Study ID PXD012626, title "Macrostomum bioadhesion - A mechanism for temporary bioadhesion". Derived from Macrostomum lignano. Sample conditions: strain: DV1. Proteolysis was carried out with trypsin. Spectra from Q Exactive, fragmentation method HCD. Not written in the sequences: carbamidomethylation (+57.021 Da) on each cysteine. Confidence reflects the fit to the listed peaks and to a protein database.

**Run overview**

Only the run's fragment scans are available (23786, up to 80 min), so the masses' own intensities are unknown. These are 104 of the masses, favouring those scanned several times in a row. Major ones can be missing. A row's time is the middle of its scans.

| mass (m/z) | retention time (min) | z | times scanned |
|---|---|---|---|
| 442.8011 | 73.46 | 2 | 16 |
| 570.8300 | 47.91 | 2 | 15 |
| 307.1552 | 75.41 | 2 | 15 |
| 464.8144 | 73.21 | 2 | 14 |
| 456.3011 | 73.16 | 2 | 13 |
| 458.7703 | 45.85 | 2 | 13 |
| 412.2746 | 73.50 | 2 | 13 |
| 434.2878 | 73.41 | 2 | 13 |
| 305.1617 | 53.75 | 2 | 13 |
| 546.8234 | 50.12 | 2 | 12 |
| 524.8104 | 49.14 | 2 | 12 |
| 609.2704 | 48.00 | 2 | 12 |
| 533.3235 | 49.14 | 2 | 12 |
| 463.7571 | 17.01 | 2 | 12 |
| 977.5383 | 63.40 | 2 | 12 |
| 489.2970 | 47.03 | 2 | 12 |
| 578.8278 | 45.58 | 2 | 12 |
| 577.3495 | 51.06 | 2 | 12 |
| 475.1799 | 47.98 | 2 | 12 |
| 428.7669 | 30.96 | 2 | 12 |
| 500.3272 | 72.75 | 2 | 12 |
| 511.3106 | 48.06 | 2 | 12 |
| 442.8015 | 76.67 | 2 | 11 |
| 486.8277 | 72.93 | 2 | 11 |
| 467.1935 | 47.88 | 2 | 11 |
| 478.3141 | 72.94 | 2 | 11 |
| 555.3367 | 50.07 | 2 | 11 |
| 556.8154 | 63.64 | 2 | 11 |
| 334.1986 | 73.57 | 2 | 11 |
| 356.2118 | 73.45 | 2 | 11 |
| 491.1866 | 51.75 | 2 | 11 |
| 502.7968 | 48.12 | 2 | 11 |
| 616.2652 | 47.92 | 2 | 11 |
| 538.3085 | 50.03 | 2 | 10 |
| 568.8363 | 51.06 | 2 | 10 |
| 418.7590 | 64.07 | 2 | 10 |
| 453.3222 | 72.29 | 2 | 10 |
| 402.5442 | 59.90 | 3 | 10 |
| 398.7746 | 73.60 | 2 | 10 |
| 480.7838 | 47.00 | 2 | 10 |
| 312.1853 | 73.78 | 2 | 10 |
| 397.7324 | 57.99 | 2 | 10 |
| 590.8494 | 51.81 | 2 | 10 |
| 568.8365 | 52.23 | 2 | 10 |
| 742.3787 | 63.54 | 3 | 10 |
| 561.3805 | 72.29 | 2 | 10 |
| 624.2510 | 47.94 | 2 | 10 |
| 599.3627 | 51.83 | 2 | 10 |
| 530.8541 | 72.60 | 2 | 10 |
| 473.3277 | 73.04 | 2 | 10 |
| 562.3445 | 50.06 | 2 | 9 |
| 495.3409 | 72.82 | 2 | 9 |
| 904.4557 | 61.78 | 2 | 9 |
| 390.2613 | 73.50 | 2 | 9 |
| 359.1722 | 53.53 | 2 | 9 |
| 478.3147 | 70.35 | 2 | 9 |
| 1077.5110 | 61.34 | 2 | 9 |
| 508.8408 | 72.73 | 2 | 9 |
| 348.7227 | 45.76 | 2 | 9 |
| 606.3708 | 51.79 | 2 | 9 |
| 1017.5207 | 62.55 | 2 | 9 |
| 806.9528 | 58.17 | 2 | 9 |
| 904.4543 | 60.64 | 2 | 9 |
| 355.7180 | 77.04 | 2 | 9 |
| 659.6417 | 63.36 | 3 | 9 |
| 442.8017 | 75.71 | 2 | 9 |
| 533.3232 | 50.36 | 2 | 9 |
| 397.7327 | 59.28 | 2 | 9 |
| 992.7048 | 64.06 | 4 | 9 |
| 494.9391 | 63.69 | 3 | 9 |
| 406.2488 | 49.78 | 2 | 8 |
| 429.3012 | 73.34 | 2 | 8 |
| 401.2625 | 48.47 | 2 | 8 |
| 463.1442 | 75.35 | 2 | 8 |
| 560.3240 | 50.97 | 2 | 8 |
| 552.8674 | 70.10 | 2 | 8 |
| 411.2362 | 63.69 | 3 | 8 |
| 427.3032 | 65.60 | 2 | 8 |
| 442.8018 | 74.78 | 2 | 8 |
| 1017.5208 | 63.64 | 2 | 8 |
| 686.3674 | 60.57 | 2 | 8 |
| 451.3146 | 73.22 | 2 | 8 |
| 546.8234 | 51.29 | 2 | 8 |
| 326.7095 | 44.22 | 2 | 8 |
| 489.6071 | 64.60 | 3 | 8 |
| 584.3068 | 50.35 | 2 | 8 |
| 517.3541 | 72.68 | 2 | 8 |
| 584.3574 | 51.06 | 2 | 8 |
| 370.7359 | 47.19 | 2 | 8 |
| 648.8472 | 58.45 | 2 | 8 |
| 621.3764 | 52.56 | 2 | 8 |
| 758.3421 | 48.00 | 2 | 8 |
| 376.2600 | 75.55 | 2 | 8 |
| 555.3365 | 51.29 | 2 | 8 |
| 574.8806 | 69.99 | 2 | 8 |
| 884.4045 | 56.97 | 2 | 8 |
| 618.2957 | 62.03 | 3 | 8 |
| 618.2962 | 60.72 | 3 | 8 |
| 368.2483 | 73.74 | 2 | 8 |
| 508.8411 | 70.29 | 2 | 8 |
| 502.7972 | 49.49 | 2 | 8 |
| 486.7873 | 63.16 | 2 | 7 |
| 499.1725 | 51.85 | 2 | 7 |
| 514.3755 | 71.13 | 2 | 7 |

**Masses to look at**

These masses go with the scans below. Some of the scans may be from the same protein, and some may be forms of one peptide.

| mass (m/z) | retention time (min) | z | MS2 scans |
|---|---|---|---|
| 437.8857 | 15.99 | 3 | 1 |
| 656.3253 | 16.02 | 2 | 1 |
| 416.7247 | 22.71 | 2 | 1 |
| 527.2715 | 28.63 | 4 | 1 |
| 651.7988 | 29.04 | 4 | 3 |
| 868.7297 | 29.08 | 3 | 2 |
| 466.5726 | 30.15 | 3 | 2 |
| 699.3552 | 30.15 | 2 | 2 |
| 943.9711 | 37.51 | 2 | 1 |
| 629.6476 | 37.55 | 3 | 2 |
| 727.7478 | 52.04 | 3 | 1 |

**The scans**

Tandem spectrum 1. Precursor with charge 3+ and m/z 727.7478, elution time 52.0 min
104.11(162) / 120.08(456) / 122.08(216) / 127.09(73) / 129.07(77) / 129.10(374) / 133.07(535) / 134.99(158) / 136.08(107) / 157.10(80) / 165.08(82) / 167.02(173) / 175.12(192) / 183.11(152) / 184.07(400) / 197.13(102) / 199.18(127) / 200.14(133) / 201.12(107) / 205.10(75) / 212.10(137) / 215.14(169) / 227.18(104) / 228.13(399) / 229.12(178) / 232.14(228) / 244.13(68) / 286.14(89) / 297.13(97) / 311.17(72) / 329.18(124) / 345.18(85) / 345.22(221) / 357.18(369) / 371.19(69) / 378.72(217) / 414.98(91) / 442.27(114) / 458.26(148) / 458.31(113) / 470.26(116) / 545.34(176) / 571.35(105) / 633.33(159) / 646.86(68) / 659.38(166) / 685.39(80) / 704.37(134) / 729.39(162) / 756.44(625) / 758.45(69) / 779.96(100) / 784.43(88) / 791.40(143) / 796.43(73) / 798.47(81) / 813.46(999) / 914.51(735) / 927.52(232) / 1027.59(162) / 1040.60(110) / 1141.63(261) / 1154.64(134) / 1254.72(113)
Labelled peaks:
175.12 y1 +R
232.14 y2 +G
345.22 y3 +I
458.31 y4 +I
545.34 y5 +S
659.38 y6 +N
756.44 y7 +P
378.72 y7^2+
813.46 y8 +G
914.51 y9 +T
1027.59 y10 +L
1141.63 y11 +N
1254.72 y12 +I
129.07 b2 +AG
228.13 b3 +V
357.18 b4 +E
470.26 b5 +I
927.52 b9
1040.60 b10 +I
1154.64 b11 +N
200.14 a3
329.18 a4
442.27 a5
129.10 internal GV-28
157.10 internal GV
183.11 internal SI-18
197.13 internal IT-18
199.18 internal LI-28
201.12 internal SI
212.10 internal PN
215.14 internal IT
227.18 internal LI
229.12 internal VE
244.13 internal DK
286.14 internal GVE
345.18 internal TDK
458.26 internal ITDK
Putative IDs:
1. AGVEITDKLINLTGPNSIIGR (prob. 0.99)
Source protein: superoxide dismutase (BOX15_Mlig025319g3, A0A267G7C7)

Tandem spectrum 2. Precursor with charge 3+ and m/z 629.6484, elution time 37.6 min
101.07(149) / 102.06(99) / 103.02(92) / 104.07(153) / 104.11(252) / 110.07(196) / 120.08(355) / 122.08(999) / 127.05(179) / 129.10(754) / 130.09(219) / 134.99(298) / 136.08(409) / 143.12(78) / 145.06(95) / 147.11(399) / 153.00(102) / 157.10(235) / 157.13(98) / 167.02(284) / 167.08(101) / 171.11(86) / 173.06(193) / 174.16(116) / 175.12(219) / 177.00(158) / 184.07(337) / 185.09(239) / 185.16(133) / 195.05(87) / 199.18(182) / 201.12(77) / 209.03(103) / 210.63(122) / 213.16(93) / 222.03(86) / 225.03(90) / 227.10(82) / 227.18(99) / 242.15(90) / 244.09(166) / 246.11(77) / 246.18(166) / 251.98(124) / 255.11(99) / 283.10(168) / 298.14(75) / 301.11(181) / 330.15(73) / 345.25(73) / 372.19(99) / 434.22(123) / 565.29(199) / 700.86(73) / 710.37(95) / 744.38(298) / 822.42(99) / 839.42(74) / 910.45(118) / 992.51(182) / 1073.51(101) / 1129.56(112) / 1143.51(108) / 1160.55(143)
Labelled peaks:
147.11 y1 +K
246.18 y2 +V
345.25 y3 +V
992.51 y9
1129.56 y10 +H
565.29 y10^2+
700.86 y13^2+ +GTL
744.38 y14^2+ +S
822.42 y16^2+ +GV
173.06 b2 +GD
244.09 b3 +A
301.11 b4 +G
129.10 y1-18
130.09 y1-17
283.10 b4-18
145.06 a2
246.11 internal SGT
101.07 imm Q
102.06 imm E
110.07 imm H
120.08 imm F
Putative IDs:
1. GDAGVSGTLHFEQAGDVVK (prob. 0.99)
Source protein: superoxide dismutase (BOX15_Mlig025319g3, A0A267G7C7)
Likely co-fragmented peptide: PSYAEYLSAEK [z=2] - b2 185.09, y4 434.22, y6 710.37, y7 839.42, y8 910.45, y9 1073.51, y10 1160.55

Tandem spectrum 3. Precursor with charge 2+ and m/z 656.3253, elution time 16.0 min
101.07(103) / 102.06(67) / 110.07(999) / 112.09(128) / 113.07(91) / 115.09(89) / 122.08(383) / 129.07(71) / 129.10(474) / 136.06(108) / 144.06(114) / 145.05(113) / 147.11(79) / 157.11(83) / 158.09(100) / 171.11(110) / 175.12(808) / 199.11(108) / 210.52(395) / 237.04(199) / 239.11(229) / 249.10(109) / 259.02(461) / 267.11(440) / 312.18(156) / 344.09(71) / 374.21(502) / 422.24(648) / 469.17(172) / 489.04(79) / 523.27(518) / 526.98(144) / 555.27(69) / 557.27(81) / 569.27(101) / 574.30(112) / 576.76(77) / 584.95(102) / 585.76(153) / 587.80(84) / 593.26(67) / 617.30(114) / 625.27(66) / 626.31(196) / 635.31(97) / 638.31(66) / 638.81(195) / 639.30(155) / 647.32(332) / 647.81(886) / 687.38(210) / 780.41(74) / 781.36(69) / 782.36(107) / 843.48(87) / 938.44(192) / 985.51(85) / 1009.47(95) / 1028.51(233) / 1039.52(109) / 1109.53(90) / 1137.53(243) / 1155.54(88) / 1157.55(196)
Labelled peaks:
175.12 y1 +R
374.21 y3 +AQ
574.30 y5 +AE
687.38 y6 +L
843.48 y7 +R
422.24 y7^2+
523.27 y9^2+ +SD
587.80 y10^2+ +E
267.11 b2 +HE
469.17 b4 +SD
625.27 b5 +R
938.44 b8 +LAE
1009.47 b9 +A
1137.53 b10 +Q
569.27 b10^2+
157.11 y1-18
158.09 y1-17
557.27 y5-17
1028.51 y9-17
1157.55 y10-17
249.10 b2-18
239.11 a2
1109.53 a10
647.32 parent-18^2+
647.81 parent-17^2+
101.07 imm Q
102.06 imm E
110.07 imm H
112.09 imm R-17
Putative IDs:
1. HESDRLAEAQR (prob. 0.99)
Source protein: Aldolase_II domain-containing protein (A0A1I8HLU3)

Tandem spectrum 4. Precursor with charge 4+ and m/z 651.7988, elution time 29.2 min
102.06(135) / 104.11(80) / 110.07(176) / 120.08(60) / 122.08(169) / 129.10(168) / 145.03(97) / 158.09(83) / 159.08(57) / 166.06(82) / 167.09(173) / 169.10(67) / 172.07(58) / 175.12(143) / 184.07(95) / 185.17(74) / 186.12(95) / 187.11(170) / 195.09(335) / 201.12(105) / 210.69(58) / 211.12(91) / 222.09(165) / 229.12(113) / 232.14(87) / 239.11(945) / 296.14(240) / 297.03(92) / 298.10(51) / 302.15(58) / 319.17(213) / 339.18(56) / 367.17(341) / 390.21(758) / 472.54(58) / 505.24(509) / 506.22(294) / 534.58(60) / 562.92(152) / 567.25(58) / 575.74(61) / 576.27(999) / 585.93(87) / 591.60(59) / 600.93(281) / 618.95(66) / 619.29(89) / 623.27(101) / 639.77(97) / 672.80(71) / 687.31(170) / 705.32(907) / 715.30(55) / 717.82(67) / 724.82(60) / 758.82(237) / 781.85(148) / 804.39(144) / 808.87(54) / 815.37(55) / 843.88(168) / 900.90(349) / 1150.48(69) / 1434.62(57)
Labelled peaks:
175.12 y1 +R
232.14 y2 +G
319.17 y3 +S
390.21 y4 +A
505.24 y5 +D
576.27 y6 +A
705.32 y7 +E
804.39 y8 +V
239.11 b2 +TH
296.14 b3 +G
367.17 b4 +A
623.27 b11^2+
672.80 b12^2+ +V
758.82 b14^2+ +GD
506.22 b14^3+
815.37 b15^2+ +L
843.88 b16^2+ +G
562.92 b16^3+
900.90 b17^2+ +N
600.93 b17^3+
158.09 y1-17
302.15 y3-17
687.31 y7-18
211.12 a2
339.18 a4
159.08 internal AS
167.09 internal HG-28
169.10 internal AP
172.07 internal GN
195.09 internal HG
201.12 internal DL-28
229.12 internal DL
102.06 imm E
110.07 imm H
Putative IDs:
1. THGAPDDEERHVGDLGNVEADASGR (prob. 0.99)
Source protein: superoxide dismutase (BOX15_Mlig025319g3, A0A267G7C7)

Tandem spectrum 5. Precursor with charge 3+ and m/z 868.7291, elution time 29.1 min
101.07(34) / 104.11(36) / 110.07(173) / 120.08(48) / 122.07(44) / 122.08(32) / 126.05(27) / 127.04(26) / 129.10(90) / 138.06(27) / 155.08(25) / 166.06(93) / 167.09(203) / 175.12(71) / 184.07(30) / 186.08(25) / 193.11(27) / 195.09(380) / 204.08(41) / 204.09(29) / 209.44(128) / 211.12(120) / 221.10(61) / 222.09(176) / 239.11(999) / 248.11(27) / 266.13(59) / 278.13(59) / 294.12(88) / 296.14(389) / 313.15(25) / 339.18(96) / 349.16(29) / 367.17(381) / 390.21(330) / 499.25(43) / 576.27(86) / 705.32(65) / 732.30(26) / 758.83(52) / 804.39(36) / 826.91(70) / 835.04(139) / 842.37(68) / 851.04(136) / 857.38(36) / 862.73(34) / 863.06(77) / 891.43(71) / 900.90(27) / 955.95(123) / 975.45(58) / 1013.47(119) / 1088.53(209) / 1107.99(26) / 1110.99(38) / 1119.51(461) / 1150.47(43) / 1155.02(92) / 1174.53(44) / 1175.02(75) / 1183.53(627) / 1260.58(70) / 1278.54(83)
The same neutral mass as scan 4, in a different charge state and at about the same time. Recurring here: that scan's b4, b14^2+, b17^2+, y1, y4, y6, y7 and y8.
Labelled peaks:
175.12 y1 +R
390.21 y4 +ASG
576.27 y6 +AD
705.32 y7 +E
804.39 y8 +V
975.45 y10 +GN
1088.53 y11 +L
1260.58 y13 +GD
826.91 y16^2+ +RHV
891.43 y17^2+ +E
955.95 y18^2+ +E
1013.47 y19^2+ +D
1119.51 y21^2+ +PD
1155.02 y22^2+ +A
1183.53 y23^2+ +G
835.04 y24^3+ +H
239.11 b2 +TH
296.14 b3 +G
367.17 b4 +A
758.83 b14^2+
900.90 b17^2+ +LGN
1107.99 b21^2+
1110.99 y21-17^2+
1174.53 y23-18^2+
1175.02 y23-17^2+
221.10 b2-18
278.13 b3-18
349.16 b4-18
211.12 a2
339.18 a4
862.73 parent-18^3+
863.06 parent-17^3+
167.09 internal HG-28
195.09 internal HG
266.13 internal HGA
110.07 imm H
Putative IDs:
1. THGAPDDEERHVGDLGNVEADASGR (prob. 0.99)
Source protein: superoxide dismutase (BOX15_Mlig025319g3, A0A267G7C7)

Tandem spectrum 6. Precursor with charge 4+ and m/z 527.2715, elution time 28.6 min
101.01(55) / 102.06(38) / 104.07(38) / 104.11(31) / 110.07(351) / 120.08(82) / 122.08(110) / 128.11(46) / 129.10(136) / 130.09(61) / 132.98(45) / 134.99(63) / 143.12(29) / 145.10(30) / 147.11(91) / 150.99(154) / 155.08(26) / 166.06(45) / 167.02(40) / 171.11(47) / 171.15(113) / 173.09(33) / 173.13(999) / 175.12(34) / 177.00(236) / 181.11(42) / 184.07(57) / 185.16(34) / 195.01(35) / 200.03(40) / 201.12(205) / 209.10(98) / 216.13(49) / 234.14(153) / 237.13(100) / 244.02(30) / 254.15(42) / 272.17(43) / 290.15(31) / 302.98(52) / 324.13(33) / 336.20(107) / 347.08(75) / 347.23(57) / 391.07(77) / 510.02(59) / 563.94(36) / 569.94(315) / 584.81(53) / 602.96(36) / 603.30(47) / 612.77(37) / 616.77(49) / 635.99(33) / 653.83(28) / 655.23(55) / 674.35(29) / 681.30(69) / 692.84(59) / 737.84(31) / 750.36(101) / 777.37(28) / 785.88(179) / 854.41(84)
Labelled peaks:
147.11 y1 +K
234.14 y2 +S
347.23 y3 +L
584.81 y11^2+
692.84 y13^2+ +TD
750.36 y14^2+ +D
785.88 y15^2+ +A
854.41 y16^2+ +H
569.94 y16^3+
602.96 y17^3+ +V
635.99 y18^3+ +V
201.12 b2 +SL
129.10 y1-18
130.09 y1-17
216.13 y2-18
777.37 y15-17^2+
603.30 b12-18^2+
173.13 a2
143.12 internal LG-28
171.11 internal LG
181.11 internal HA-28
209.10 internal HA
237.13 internal VH
324.13 internal HAD
336.20 internal VVH
102.06 imm E
110.07 imm H
Putative IDs:
1. SLVVHADTDDLGRGGHELSK (prob. 0.99)
Source protein: superoxide dismutase (BOX15_Mlig025319g3, A0A267G7C7)

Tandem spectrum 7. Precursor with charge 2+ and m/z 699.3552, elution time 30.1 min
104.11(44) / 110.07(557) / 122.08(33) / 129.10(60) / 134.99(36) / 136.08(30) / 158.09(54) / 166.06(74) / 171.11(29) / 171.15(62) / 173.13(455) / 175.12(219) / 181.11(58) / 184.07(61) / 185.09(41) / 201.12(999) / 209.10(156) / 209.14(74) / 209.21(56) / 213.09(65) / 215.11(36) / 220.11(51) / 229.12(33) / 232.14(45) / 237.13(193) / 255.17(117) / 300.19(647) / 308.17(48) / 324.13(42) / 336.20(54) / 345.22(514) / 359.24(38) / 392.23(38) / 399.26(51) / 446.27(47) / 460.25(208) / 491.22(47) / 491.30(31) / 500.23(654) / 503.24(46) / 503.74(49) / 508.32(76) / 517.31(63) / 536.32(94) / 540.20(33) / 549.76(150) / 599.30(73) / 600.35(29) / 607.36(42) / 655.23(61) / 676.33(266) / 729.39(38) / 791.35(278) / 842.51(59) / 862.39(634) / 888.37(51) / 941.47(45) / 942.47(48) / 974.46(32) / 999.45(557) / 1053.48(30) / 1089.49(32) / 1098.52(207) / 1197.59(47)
Labelled peaks:
175.12 y1 +R
232.14 y2 +G
345.22 y3 +L
460.25 y4 +D
676.33 y6 +TD
791.35 y7 +D
862.39 y8 +A
999.45 y9 +H
500.23 y9^2+
1098.52 y10 +V
549.76 y10^2+
1197.59 y11 +V
599.30 y11^2+
201.12 b2 +SL
300.19 b3 +V
399.26 b4 +V
536.32 b5 +H
607.36 b6 +A
1053.48 b10
158.09 y1-17
215.11 y2-17
491.22 y9-18^2+
173.13 a2
508.32 a5
171.11 internal LG
181.11 internal HA-28
209.10 internal HA
209.14 internal VH-28
237.13 internal VH
308.17 internal VHA
324.13 internal HAD
336.20 internal VVH
110.07 imm H
Putative IDs:
1. SLVVHADTDDLGR (prob. 0.99)
Source protein: superoxide dismutase (BOX15_Mlig025319g3, A0A267G7C7)
Likely co-fragmented peptide: LDEDRDGSISPDEM(ox)ASALR [z=3] - b2 229.12, y3 359.24, y4 446.27, y5 517.31, b8 888.37

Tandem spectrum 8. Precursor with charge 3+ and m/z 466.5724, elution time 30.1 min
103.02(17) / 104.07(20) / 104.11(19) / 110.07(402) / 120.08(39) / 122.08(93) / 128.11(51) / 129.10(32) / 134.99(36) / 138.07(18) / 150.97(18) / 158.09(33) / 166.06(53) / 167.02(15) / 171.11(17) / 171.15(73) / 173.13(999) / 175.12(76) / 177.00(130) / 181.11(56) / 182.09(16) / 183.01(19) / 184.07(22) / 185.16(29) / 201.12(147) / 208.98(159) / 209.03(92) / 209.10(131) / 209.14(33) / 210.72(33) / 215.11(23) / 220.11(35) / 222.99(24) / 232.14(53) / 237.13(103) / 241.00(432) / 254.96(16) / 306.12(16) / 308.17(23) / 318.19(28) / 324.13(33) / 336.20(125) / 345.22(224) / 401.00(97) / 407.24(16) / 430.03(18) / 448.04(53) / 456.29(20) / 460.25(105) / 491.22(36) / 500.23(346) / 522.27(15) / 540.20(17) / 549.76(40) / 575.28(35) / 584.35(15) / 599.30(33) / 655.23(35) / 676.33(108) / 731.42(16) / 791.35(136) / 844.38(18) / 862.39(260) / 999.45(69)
Same neutral mass as scan 7, at another charge and at about the same time. Shared peaks include scan 7's y4, y6, y7, y8, y9, y9^2+, y10^2+ and y11^2+.
Labelled peaks:
175.12 y1 +R
232.14 y2 +G
345.22 y3 +L
460.25 y4 +D
575.28 y5 +D
676.33 y6 +T
791.35 y7 +D
862.39 y8 +A
999.45 y9 +H
500.23 y9^2+
549.76 y10^2+ +V
599.30 y11^2+ +V
201.12 b2 +SL
158.09 y1-17
215.11 y2-17
844.38 y8-18
491.22 y9-18^2+
173.13 a2
171.11 internal LG
181.11 internal HA-28
209.10 internal HA
209.14 internal VH-28
237.13 internal VH
308.17 internal VHA
324.13 internal HAD
336.20 internal VVH
407.24 internal VVHA
110.07 imm H
Putative IDs:
1. SLVVHADTDDLGR (prob. 0.99)
Source protein: superoxide dismutase (BOX15_Mlig025319g3, A0A267G7C7)

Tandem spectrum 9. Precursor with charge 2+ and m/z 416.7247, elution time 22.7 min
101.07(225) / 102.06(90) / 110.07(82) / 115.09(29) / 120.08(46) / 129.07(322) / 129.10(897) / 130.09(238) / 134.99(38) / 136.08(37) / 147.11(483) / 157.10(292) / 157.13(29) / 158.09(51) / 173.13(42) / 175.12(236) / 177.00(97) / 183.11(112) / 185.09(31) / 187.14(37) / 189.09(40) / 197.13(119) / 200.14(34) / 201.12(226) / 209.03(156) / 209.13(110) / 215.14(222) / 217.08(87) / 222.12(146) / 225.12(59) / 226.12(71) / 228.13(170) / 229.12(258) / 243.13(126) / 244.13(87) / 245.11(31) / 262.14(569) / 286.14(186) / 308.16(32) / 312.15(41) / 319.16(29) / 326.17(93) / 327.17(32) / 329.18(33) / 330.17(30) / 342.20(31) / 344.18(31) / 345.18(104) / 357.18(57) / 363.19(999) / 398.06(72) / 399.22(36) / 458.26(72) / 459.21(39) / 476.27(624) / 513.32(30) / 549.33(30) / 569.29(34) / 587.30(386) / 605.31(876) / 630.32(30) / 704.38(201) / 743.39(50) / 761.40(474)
Relative to scan 1, this peptide measures about 1348.79 Da lighter. Recurring here: that scan's b2, b3 and b4.
Labelled peaks:
147.11 y1 +K
262.14 y2 +D
363.19 y3 +T
476.27 y4 +I
605.31 y5 +E
704.38 y6 +V
761.40 y7 +G
129.07 b2 +AG
228.13 b3 +V
357.18 b4 +E
129.10 y1-18
130.09 y1-17
244.13 y2-18
245.11 y2-17
345.18 y3-18
458.26 y4-18
587.30 y5-18
344.18 y6-17^2+
743.39 y7-18
101.07 a2
200.14 a3
329.18 a4
157.10 internal GV
187.14 internal IT-28
189.09 internal TD-28
197.13 internal IT-18
201.12 internal VE-28
215.14 internal IT
217.08 internal TD
225.12 internal EI-18
229.12 internal VE
243.13 internal EI
286.14 internal GVE
312.15 internal ITD-18
330.17 internal ITD
342.20 internal VEI
399.22 internal GVEI
459.21 internal EITD
102.06 imm E
Putative IDs:
1. AGVEITDK (prob. 0.99)
Source protein: superoxide dismutase (BOX15_Mlig025319g3, A0A267G7C7)

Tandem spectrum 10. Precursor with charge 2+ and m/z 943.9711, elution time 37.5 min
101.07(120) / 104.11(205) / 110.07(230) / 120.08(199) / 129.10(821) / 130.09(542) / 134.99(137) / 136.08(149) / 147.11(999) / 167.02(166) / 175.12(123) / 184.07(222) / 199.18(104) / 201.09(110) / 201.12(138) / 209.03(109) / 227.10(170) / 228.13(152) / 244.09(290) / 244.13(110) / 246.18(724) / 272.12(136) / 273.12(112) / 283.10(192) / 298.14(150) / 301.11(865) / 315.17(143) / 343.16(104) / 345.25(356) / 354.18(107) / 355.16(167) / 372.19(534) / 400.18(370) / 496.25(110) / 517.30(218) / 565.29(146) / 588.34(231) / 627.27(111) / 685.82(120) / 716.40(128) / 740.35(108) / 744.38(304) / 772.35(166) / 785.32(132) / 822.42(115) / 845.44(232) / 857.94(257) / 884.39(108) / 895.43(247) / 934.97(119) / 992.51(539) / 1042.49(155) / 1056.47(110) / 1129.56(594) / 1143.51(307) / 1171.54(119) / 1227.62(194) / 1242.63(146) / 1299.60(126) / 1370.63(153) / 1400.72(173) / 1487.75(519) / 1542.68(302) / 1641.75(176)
The same neutral mass as scan 2, in a different charge state and at about the same time. Recurring here: that scan's y1, y2, y3, y9, y10, y10^2+, y14^2+ and y16^2+.
Labelled peaks:
147.11 y1 +K
246.18 y2 +V
345.25 y3 +V
517.30 y5 +GD
588.34 y6 +A
716.40 y7 +Q
845.44 y8 +E
992.51 y9 +F
1129.56 y10 +H
565.29 y10^2+
1400.72 y13 +GTL
1487.75 y14 +S
744.38 y14^2+
822.42 y16^2+ +GV
857.94 y17^2+ +A
244.09 b3 +GDA
301.11 b4 +G
400.18 b5 +V
895.43 b10
1042.49 b11 +F
1171.54 b12 +E
1299.60 b13 +Q
1370.63 b14 +A
685.82 b14^2+
1542.68 b16 +GD
1641.75 b17 +V
129.10 y1-18
130.09 y1-17
283.10 b4-18
627.27 b8-18
740.35 b9-18
273.12 a4
372.19 a5
934.97 parent-18^2+
228.13 internal AGV
244.13 internal GVS
272.12 internal GDV
315.17 internal AGVS
343.16 internal DAGV
101.07 imm Q
110.07 imm H
120.08 imm F
Putative IDs:
1. GDAGVSGTLHFEQAGDVVK (prob. 0.99)
Source protein: superoxide dismutase (BOX15_Mlig025319g3, A0A267G7C7)

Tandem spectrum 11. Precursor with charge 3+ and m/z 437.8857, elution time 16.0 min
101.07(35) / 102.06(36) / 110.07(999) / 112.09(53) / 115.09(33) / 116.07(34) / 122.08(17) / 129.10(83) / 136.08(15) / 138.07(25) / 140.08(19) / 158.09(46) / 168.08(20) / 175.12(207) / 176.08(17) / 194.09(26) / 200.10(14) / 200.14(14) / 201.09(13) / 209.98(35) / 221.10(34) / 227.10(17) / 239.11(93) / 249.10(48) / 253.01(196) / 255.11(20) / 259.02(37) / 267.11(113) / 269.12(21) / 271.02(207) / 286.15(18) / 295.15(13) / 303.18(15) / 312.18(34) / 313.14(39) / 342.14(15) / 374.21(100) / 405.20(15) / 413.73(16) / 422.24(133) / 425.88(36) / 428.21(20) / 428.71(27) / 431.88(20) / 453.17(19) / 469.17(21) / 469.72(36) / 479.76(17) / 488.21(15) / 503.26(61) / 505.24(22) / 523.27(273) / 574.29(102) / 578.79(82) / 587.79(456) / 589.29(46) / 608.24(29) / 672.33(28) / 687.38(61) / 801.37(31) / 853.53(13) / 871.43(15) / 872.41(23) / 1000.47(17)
Same neutral mass as scan 3, at another charge and at about the same time. Recurring here: scan 3's b4, y1, y3, y5, y6, y7^2+, y9^2+ and y10^2+.
Labelled peaks:
175.12 y1 +R
303.18 y2 +Q
374.21 y3 +A
503.26 y4 +E
574.29 y5 +A
687.38 y6 +L
422.24 y7^2+ +R
479.76 y8^2+ +D
523.27 y9^2+ +S
587.79 y10^2+ +E
267.11 b2 +HE
469.17 b4 +SD
313.14 b5^2+ +R
405.20 b7^2+ +LA
469.72 b8^2+ +E
505.24 b9^2+ +A
158.09 y1-17
286.15 y2-17
413.73 y7-17^2+
578.79 y10-18^2+
249.10 b2-18
608.24 b5-17
239.11 a2
431.88 parent-18^3+
200.10 internal AQ
201.09 internal AE
488.21 internal ESDR
101.07 imm Q
102.06 imm E
110.07 imm H
112.09 imm R-17
Putative IDs:
1. HESDRLAEAQR (prob. 0.99)
Source protein: Aldolase_II domain-containing protein (A0A1I8HLU3)

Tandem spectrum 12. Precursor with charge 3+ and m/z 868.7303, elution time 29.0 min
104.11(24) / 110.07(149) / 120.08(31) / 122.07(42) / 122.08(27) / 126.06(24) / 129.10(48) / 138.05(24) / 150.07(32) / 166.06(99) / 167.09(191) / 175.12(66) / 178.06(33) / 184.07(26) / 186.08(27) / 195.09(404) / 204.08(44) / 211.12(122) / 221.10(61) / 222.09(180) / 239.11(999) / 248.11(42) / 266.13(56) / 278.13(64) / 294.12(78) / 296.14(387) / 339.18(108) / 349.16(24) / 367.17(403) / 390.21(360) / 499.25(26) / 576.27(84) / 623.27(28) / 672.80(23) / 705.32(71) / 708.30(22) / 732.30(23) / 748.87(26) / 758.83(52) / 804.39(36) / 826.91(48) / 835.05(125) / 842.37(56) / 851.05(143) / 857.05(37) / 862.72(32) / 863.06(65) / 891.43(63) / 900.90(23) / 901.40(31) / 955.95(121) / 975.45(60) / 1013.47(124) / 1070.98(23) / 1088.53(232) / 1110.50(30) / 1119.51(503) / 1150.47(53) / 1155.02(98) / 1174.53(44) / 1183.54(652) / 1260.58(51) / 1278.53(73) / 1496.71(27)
Same neutral mass as scan 4, in a different charge state and at about the same time. Recurring here: scan 4's b12^2+, b14^2+, b17^2+, y1, y4, y6, y7 and y8.
Labelled peaks:
175.12 y1 +R
390.21 y4 +ASG
576.27 y6 +AD
705.32 y7 +E
804.39 y8 +V
975.45 y10 +GN
1088.53 y11 +L
1260.58 y13 +GD
1496.71 y15 +HV
826.91 y16^2+ +R
891.43 y17^2+ +E
955.95 y18^2+ +E
1013.47 y19^2+ +D
1070.98 y20^2+ +D
1119.51 y21^2+ +P
1155.02 y22^2+ +A
1183.54 y23^2+ +G
835.05 y24^3+ +H
239.11 b2 +TH
296.14 b3 +G
367.17 b4 +A
623.27 b11^2+
672.80 b12^2+ +V
758.83 b14^2+ +GD
900.90 b17^2+ +LGN
901.40 y9-17
1110.50 y21-18^2+
1174.53 y23-18^2+
221.10 b2-18
278.13 b3-18
349.16 b4-18
211.12 a2
339.18 a4
862.72 parent-18^3+
863.06 parent-17^3+
167.09 internal HG-28
195.09 internal HG
266.13 internal HGA
110.07 imm H
Putative IDs:
1. THGAPDDEERHVGDLGNVEADASGR (prob. 0.99)
Source protein: superoxide dismutase (BOX15_Mlig025319g3, A0A267G7C7)

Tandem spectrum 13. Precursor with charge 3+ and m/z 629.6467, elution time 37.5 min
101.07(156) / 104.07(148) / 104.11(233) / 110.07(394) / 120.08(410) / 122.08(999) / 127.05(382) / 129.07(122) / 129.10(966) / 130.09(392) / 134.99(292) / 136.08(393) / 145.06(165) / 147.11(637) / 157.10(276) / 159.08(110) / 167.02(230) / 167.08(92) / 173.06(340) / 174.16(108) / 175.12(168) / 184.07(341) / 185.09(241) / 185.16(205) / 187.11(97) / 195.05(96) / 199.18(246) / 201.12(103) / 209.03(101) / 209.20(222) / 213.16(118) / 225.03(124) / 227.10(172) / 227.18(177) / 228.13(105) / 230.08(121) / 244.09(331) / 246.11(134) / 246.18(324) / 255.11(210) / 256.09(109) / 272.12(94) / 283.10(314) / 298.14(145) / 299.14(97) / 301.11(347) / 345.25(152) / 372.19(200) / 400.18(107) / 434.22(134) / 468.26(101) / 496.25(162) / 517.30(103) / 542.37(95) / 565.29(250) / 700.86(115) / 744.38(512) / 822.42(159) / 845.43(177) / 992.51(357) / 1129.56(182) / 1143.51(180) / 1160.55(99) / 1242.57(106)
Same precursor as scan 2 and at about the same time. The peaks in common include scan 2's y2, y3, y9, y10, y10^2+, y13^2+, y14^2+ and y16^2+.
Labelled peaks:
147.11 y1 +K
246.18 y2 +V
345.25 y3 +V
517.30 y5 +GD
845.43 y8 +EQA
992.51 y9 +F
1129.56 y10 +H
565.29 y10^2+
700.86 y13^2+ +GTL
744.38 y14^2+ +S
822.42 y16^2+ +GV
173.06 b2 +GD
244.09 b3 +A
301.11 b4 +G
400.18 b5 +V
129.10 y1-18
130.09 y1-17
283.10 b4-18
145.06 a2
372.19 a5
228.13 internal AGV
246.11 internal SGT
272.12 internal GDV
101.07 imm Q
110.07 imm H
120.08 imm F
Putative IDs:
1. GDAGVSGTLHFEQAGDVVK (prob. 0.99)
Source protein: superoxide dismutase (BOX15_Mlig025319g3, A0A267G7C7)

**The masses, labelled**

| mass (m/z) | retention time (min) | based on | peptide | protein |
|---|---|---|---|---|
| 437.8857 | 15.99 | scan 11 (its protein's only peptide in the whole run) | HESDRLAEAQR | Aldolase_II domain-containing protein (A0A1I8HLU3) (rests on one peptide) |
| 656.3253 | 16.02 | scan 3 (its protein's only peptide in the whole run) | HESDRLAEAQR | Aldolase_II domain-containing protein (A0A1I8HLU3) (rests on one peptide) |
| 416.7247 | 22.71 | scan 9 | AGVEITDK | superoxide dismutase (A0A267G7C7) |
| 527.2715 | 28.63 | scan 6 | SLVVHADTDDLGRGGHELSK | superoxide dismutase (A0A267G7C7) |
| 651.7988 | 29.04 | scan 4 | THGAPDDEERHVGDLGNVEADASGR | superoxide dismutase (A0A267G7C7) |
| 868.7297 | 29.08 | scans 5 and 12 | THGAPDDEERHVGDLGNVEADASGR | superoxide dismutase (A0A267G7C7) |
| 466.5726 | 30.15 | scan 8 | SLVVHADTDDLGR | superoxide dismutase (A0A267G7C7) |
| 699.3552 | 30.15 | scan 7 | SLVVHADTDDLGR | superoxide dismutase (A0A267G7C7) |
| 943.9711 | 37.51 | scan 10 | GDAGVSGTLHFEQAGDVVK | superoxide dismutase (A0A267G7C7) |
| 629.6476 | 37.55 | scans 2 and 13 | GDAGVSGTLHFEQAGDVVK | superoxide dismutase (A0A267G7C7) |
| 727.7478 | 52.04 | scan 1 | AGVEITDKLINLTGPNSIIGR | superoxide dismutase (A0A267G7C7) |

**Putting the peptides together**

- Scans 1, 2, 4, 5, 6, 7, 8, 9, 10, 12 and 13: 6 peptides of superoxide dismutase (BOX15_Mlig025319g3, A0A267G7C7). These scans cover residues 19-37 and 77-142 of its 161 residues.